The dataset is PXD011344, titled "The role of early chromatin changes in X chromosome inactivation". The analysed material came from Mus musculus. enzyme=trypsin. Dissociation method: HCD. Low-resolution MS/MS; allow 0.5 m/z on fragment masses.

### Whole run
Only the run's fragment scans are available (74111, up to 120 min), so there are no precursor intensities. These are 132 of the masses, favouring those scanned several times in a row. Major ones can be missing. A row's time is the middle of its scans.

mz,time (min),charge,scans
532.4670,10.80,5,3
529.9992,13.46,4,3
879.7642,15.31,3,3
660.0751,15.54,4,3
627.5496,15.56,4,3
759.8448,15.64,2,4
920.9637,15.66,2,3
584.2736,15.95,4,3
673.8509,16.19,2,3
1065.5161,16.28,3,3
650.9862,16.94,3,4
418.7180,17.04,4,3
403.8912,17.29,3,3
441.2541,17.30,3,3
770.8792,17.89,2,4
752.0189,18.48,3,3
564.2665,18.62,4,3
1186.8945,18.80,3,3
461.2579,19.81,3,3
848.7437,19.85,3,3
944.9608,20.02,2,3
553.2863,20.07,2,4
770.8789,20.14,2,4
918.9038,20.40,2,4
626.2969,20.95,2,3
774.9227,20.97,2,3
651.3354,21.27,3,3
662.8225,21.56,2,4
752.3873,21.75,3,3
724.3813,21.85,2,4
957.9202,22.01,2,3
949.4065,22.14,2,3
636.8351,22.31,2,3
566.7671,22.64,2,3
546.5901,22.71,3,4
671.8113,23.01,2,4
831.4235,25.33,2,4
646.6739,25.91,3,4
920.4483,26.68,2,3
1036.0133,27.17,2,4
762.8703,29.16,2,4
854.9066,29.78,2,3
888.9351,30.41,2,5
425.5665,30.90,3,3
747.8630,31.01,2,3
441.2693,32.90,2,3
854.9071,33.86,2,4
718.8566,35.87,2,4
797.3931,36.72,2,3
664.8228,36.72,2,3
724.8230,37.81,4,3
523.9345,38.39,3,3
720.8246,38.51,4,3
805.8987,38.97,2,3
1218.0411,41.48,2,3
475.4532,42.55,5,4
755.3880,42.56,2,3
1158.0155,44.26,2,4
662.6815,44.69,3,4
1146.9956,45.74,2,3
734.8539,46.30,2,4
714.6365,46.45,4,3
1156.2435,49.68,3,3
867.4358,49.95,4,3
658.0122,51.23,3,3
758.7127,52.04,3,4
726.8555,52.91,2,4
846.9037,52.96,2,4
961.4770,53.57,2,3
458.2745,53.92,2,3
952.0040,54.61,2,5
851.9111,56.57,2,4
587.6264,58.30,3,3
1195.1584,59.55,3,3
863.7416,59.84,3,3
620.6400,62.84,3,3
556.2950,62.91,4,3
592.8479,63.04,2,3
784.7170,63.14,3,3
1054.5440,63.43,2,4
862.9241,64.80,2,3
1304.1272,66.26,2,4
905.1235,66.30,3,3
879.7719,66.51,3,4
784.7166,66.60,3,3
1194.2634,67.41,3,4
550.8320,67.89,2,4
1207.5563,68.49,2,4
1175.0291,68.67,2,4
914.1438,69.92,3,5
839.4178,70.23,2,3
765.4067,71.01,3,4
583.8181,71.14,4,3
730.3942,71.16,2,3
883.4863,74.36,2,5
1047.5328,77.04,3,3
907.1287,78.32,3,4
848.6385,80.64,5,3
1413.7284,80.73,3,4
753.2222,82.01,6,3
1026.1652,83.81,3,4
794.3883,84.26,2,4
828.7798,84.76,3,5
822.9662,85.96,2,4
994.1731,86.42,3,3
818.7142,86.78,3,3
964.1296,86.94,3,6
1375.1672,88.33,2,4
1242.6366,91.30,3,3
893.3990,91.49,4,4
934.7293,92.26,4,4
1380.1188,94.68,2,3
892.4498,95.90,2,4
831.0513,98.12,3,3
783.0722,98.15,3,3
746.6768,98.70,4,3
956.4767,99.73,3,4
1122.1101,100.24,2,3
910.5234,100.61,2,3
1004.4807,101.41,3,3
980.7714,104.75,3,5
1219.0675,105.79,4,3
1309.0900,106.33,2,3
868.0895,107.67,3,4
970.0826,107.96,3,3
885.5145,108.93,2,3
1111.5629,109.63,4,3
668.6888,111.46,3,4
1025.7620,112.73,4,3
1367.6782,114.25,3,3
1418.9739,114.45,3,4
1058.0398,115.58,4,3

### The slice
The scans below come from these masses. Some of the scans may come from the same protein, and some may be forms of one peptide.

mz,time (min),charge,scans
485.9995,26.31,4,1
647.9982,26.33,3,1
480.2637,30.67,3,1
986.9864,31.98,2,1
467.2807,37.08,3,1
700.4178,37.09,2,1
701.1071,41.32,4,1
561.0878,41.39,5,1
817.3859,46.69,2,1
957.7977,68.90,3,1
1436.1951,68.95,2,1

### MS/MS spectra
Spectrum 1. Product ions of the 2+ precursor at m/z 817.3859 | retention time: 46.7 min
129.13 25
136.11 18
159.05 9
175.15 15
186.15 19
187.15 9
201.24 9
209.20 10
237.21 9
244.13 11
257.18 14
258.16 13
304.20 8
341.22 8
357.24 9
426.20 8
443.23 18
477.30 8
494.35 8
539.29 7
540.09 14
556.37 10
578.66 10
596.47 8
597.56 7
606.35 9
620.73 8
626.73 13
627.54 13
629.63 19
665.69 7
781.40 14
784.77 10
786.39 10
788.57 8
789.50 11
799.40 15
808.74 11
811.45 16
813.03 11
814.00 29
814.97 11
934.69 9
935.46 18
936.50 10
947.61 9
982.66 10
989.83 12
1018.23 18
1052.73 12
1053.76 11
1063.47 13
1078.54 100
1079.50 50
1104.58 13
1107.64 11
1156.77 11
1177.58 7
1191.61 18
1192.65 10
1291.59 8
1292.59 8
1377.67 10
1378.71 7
Peak labels: y9 (1078.54), y9 isotope (1079.50), b2 (186.15), Imm-Y (136.11), b5 (443.23), y10 (1191.61), y1 (175.15), y6 (781.40), b3 (257.18), y10 isotope (1192.65), y12 (1377.67), b10 (982.66), b6 (556.37), b5-NH3 (426.20), y10^2 (596.47), y12 isotope (1378.71), b6-NH3 (539.29)
Sequence: NAAGELPTVECYNPR [near certain, 99%]

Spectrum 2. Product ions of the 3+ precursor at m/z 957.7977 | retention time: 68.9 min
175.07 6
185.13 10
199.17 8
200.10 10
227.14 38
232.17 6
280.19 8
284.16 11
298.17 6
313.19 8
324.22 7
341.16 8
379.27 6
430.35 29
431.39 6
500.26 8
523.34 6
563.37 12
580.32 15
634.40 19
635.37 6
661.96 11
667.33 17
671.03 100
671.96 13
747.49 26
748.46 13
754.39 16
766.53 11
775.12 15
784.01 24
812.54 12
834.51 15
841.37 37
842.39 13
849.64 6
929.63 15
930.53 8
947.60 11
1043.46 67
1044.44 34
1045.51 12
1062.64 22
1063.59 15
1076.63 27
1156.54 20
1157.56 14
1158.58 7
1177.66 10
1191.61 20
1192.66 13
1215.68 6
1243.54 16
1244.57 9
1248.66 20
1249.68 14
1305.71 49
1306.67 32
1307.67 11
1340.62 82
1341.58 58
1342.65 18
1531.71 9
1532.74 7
Peak labels: y14^2 (671.03), y14 (1340.62), y11 (1043.46), y14 isotope (1341.58), b13 (1305.71), y9 (841.37), y11 isotope (1044.44), b13 isotope (1306.67), b7 (747.49), y16^2 (784.01), b10 (1062.64), b11 (1191.61), b12 (1248.66), y12 (1156.54), b6 (634.40), y7 (667.33), y13 (1243.54), y8 (754.39), b10 isotope (1063.59), b9-H2O (929.63), y6 (580.32), b8 (834.51), b12 isotope (1249.68), y12 isotope (1157.56), b7 isotope (748.46), y9 isotope (842.39), b11 isotope (1192.66), y17^2 (812.54), b5 (563.37), b9 (947.60), b15^2 (766.53), y14-H2O^2 (661.96), b2 (200.10), y13 isotope (1244.57), b15 (1531.71), b3 (313.19), b15 isotope (1532.74), b6 isotope (635.37), b17-H2O^2 (849.64), y3 (379.27), y1 (175.07), y5 (523.34), y2 (232.17)
Sequence: AQLLHALSLDEGGPEPSLSDSSSGGSFGR [near certain, 99%]

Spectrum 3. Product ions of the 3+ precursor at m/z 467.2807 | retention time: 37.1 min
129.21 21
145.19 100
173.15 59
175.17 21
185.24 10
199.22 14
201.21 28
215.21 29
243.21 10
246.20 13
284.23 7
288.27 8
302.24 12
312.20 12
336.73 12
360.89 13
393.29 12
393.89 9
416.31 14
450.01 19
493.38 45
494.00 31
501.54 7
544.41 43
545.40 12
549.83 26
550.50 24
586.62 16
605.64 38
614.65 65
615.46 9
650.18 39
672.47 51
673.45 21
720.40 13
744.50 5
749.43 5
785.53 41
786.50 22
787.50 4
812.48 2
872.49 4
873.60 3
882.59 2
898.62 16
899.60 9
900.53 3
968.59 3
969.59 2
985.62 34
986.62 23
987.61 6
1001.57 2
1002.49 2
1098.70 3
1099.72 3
Peak labels: a2 (145.19), y10^2 (614.65), b2 (173.15), y5 (672.47), y4 (544.41), y6 (785.53), y11^2 (650.18), y8 (985.62), y9^2 (549.83), y8 isotope (986.62), y6 isotope (786.50), y1 (175.17), y5 isotope (673.45), y7^2 (450.01), y7 (898.62), y3 (416.31), y4 isotope (545.40), y5^2 (336.73), b3 (302.24), y6^2 (393.29), y7 isotope (899.60), y2 (288.27), b3-H2O (284.23), y9 (1098.70), y8-NH3 (968.59), y9 isotope (1099.72), y8-NH3 isotope (969.59)
Sequence: TAEISLLKQQLR [near certain, 99%]

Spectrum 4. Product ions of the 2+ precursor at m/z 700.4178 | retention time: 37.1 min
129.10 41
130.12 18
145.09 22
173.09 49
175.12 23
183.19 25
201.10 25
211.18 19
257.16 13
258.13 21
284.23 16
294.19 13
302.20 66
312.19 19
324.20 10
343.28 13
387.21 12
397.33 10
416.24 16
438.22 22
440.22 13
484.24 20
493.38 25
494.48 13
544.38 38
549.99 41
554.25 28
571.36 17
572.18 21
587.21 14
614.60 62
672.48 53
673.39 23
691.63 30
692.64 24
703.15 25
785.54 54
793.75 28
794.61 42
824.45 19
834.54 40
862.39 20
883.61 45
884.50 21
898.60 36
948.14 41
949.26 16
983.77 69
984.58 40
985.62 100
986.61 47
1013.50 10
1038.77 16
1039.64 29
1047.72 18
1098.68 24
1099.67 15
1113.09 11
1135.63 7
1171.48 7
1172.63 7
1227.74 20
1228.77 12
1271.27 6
The same neutral mass as scan 3, in a different charge state and at about the same time. Recurring here: scan 3's y4, y5, y6, y7, y8, y9, y9^2 and y10^2.
Peak labels: y8 (985.62), b3 (302.20), y10^2 (614.60), y6 (785.54), y5 (672.48), b2 (173.09), y8 isotope (986.61), y9^2 (549.99), y4 (544.38), y7 (898.60), prec-H2O^2 (691.63), y8^2 (493.38), y9 (1098.68), y1 (175.12), y5 isotope (673.39), a2 (145.09), b5-H2O (484.24), y10 (1227.74), y3 (416.24), b3-H2O (284.23), y9 isotope (1099.67), y10 isotope (1228.77), a4 (387.21), b4-H2O (397.33)
Sequence: TAEISLLKQQLR [near certain, 99%]

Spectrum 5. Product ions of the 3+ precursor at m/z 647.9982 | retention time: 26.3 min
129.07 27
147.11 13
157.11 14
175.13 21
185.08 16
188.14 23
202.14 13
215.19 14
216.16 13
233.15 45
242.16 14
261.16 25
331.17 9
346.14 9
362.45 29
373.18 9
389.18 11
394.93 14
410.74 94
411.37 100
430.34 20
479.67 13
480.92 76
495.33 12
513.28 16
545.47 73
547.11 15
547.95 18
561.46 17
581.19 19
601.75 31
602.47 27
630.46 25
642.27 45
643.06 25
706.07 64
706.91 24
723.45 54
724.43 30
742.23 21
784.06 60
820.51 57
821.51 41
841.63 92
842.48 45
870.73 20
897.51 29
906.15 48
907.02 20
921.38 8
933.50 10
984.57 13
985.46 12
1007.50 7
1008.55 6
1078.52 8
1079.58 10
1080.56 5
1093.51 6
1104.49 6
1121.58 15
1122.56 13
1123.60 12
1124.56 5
Peak labels: y8^2 (410.74), b14-H2O^2 (706.07), y8 (820.51), y7 (723.45), y7 isotope (724.43), y7^2 (362.45), y1 (175.13), y14^2 (742.23), y17^2 (870.73), b11^2 (561.46), b2-NH3 (185.08), y5 (513.28), b11 (1121.58), y1-H2O (157.11), b3-NH3 (242.16), b11 isotope (1122.56), b10 (984.57), y9^2 (479.67), b2 (202.14), y5-H2O or y14^3 (495.33), b4 (346.14), a11 (1093.51), b11-NH3 (1104.49)
Sequence: SNGSLHTLACHPPLSPGPR selected as M+1 [near certain, 99%]

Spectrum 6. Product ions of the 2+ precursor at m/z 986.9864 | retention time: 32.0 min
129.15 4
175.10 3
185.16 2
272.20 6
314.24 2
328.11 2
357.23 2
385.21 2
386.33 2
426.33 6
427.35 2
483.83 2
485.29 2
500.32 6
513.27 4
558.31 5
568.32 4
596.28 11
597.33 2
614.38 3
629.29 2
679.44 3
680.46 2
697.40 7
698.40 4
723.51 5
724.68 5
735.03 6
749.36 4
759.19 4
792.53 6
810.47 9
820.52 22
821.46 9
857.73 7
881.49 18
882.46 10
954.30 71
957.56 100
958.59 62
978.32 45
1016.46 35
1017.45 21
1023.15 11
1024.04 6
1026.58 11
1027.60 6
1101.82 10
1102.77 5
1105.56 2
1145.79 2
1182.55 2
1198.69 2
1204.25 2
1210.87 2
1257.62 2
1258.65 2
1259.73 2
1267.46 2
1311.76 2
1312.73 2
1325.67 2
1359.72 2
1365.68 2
Peak labels: y9 (957.56), y9 isotope (958.59), prec-H2O^2 (978.32), b10 (1016.46), y8 (820.52), b10 isotope (1017.45), b9 (881.49), b6 (596.28), b9 isotope (882.46), b8 (810.47), y8 isotope (821.46), b7 (697.40), y2 (272.20), y4 (426.33), b8-H2O (792.53), y7 (723.51), a6 (568.32), y5 (513.27), b7 isotope (698.40), y1 (175.10), b7-H2O (679.44), b6 isotope (597.33), y4 isotope (427.35), y12-NH3 (1259.73), b2-NH3 (185.16), y13-H2O (1359.72)
Sequence: SNGSLHTLAC[Dioxidation]HPPLSPGPR [very likely, 90%]

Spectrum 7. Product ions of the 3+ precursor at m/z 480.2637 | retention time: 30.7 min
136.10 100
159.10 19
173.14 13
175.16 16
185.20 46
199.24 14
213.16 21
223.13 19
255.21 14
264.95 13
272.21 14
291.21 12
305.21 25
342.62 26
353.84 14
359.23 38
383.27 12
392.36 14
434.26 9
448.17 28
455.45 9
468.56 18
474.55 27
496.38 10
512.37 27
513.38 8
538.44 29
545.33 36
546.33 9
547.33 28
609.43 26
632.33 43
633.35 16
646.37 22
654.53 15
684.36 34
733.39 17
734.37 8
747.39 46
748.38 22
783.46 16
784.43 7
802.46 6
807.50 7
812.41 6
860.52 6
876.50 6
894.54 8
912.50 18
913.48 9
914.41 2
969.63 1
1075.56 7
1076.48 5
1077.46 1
Peak labels: y5 (632.33), y3 (359.23), y4 (545.33), b8^2 (448.17), prec-H2O^3 (474.55), b4 (512.37), b5 (609.43), b5^2 (305.21), Imm-W (159.10), y6 (733.39), y5 isotope (633.35), y1 (175.16), y11-H2O^2 (654.53), a2 (199.24), b6^2 (353.84), y2 (272.21), y2-NH3 (255.21), b3 (383.27), y8-H2O^2 (455.45), y4 isotope (546.33), y6 isotope (734.37), b4 isotope (513.38), b8 (894.54), b7 (807.50), b8-H2O (876.50), y7-H2O (812.41)
Sequence: LLREPPTSWSPR [near certain, 99%]

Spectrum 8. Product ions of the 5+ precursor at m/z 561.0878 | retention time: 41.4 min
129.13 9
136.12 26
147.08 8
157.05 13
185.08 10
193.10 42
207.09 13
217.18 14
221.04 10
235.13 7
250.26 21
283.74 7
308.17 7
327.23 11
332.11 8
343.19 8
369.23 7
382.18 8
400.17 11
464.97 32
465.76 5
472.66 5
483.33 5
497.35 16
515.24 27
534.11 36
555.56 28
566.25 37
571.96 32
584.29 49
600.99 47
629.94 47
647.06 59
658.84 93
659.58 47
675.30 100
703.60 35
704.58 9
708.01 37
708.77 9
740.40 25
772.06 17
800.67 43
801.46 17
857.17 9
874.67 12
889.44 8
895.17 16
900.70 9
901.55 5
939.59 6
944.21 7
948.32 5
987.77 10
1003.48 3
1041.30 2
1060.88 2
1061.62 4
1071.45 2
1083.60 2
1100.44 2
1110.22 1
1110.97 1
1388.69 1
Peak labels: y19^3 (658.84), y12^2 (647.06), b7 (584.29), y18^3 (629.94), y17^3 (600.99), y15^2 (800.67), b7-H2O (566.25), y20^3 (708.01), y15^3 (534.11), y13^2 (703.60), y16^3 (571.96), y9^2 (464.97), y14^3 (515.24), y21^3 (740.40), y4^2 (250.26), y14^2 (772.06), b6 (497.35), a2 or y1-H2O (157.05), b5 (400.17), y19^2 (987.77), b2 (185.08), y16^2 (857.17), y17^2 (900.70), b5-H2O (382.18), y3 or b4 (343.19), y18^2 (944.21), y20^2 (1060.88)
Sequence: SPGTGPSPFSSSLGHINHLGGSLDRAPR [near certain, 99%]

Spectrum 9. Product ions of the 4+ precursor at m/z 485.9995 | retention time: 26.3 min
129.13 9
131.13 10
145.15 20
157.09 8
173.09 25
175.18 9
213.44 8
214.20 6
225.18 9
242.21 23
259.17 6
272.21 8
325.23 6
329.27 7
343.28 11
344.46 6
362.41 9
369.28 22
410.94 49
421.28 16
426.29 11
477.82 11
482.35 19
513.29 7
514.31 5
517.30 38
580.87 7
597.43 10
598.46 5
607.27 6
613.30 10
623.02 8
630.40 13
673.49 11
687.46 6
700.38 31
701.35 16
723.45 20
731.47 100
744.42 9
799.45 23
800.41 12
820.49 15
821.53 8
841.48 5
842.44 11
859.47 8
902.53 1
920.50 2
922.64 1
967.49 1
Relative to scan 6, this peptide measures about 31.99 Da lighter. The peaks in common include that scan's y1, y2, y4, y5, y7 and y8.
Peak labels: y8^2 (410.94), y7 (723.45), y8 (820.49), y16^2 (842.44), y4 (426.29), y13^2 (673.49), y1 (175.18), y7^2 (362.41), y2 (272.21), y8 isotope (821.53), y12^2 (623.02), y1-H2O (157.09), y5 (513.29), y17^3 (580.87), y3 (329.27), b3 (259.17), b10-NH3 (967.49)
Sequence: SNGSLHTLACHPPLSPGPR [near certain, 98%]

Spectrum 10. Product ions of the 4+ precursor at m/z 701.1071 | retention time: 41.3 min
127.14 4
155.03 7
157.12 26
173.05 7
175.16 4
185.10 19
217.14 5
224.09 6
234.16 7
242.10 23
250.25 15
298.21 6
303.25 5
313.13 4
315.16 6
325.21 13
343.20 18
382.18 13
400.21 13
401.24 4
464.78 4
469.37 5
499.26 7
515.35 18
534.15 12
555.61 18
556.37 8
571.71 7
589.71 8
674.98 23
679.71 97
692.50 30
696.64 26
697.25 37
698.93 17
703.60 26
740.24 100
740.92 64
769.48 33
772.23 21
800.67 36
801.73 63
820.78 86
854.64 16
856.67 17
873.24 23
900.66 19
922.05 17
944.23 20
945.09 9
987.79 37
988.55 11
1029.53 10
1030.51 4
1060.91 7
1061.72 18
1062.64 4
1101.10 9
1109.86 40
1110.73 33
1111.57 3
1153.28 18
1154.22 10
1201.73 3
The same neutral mass as scan 8, in a different charge state and at about the same time. Recurring here: that scan's y15^2, y15^3, y16^3, y17^2, y18^2, y19^2, y20^2 and y21^3.
Peak labels: y21^3 (740.24), y24^3 or b25^3 (820.78), y23^3 (801.73), y21^2 (1109.86), y19^2 (987.79), y15^2 (800.67), y22^3 (769.48), b22^3 (692.50), y13^2 (703.60), prec-H2O^4 (696.64), a2 or y1-H2O (157.12), y26^3 (873.24), b3 (242.10), y14^2 (772.23), y18^2 (944.23), y17^2 (900.66), b2 (185.10), y3 or b4 (343.20), y22^2 (1153.28), b15^2 (698.93), y4^2 (250.25), y3-H2O or b4-H2O (325.21), b5 (400.21), b5-H2O (382.18), y15^3 (534.15), y20^2 (1060.91), y16^3 (571.71), y4 (499.26), b3-H2O (224.09), a4 (315.16), y1 (175.16), b5 isotope (401.24), y9^2 (464.78), y23^2 (1201.73)
Sequence: SPGTGPSPFSSSLGHINHLGGSLDRAPR [near certain, 99%]

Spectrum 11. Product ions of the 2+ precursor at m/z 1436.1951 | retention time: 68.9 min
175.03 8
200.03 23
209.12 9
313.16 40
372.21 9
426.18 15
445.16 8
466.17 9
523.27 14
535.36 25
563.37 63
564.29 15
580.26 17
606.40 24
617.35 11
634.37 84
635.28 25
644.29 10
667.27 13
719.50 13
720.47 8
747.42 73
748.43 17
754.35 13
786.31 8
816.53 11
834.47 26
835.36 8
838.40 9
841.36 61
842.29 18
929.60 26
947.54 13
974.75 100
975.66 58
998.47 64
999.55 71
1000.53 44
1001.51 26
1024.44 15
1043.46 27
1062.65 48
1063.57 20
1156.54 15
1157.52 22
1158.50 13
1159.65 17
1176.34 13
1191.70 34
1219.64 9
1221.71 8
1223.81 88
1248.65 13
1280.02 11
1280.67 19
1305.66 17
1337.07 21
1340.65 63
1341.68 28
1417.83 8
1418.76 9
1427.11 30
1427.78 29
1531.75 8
Same neutral mass as scan 2, in a different charge state and at about the same time. Shared peaks include scan 2's y5, y6, y7, y8, y9, y11, y12 and y14.
Peak labels: y25^2 (1223.81), b6 (634.37), b7 (747.42), y14 (1340.65), b5 (563.37), y9 (841.36), b10 (1062.65), b3 (313.16), b11 (1191.70), prec-H2O^2 (1427.11), y14 isotope (1341.68), y11 (1043.46), b8 (834.47), b9-H2O (929.60), a5 (535.36), b6 isotope (635.28), a6 (606.40), b2 (200.03), b10 isotope (1063.57), y9 isotope (842.29), b13 (1305.66), y6 (580.26), b7 isotope (748.43), b5 isotope (564.29), y12 (1156.54), b4 (426.18), y5 (523.27), y7 (667.27), y8 (754.35), b9 (947.54), a7 (719.50), b12 (1248.65), b8-H2O (816.53), y26^2 (1280.02), b6-NH3 (617.35), y4 (466.17), b8 isotope (835.36), y1 (175.03), b15 (1531.75)
Sequence: AQLLHALSLDEGGPEPSLSDSSSGGSFGR [near certain, 99%]

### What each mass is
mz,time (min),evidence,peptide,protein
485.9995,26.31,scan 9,SNGSLHTLACHPPLSPGPR,N4bp3
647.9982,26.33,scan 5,SNGSLHTLACHPPLSPGPR selected as M+1,N4bp3
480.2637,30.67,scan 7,LLREPPTSWSPR,N4bp3
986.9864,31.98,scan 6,SNGSLHTLAC[Dioxidation]HPPLSPGPR,N4bp3
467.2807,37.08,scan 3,TAEISLLKQQLR,N4bp3
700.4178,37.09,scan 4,TAEISLLKQQLR,N4bp3
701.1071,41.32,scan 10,SPGTGPSPFSSSLGHINHLGGSLDRAPR,N4bp3
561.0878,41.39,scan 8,SPGTGPSPFSSSLGHINHLGGSLDRAPR,N4bp3
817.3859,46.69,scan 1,NAAGELPTVECYNPR,Klhl13
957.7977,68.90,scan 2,AQLLHALSLDEGGPEPSLSDSSSGGSFGR,N4bp3
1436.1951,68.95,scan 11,AQLLHALSLDEGGPEPSLSDSSSGGSFGR,N4bp3

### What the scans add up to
- Scans 2, 3, 4, 5, 6, 7, 8, 9, 10 and 11: 5 peptides of NEDD4-binding protein 3 (N4bp3, Q8C7U1). These scans cover residues 141-159, 165-221, 367-378 and 520-531 of its 537 residues.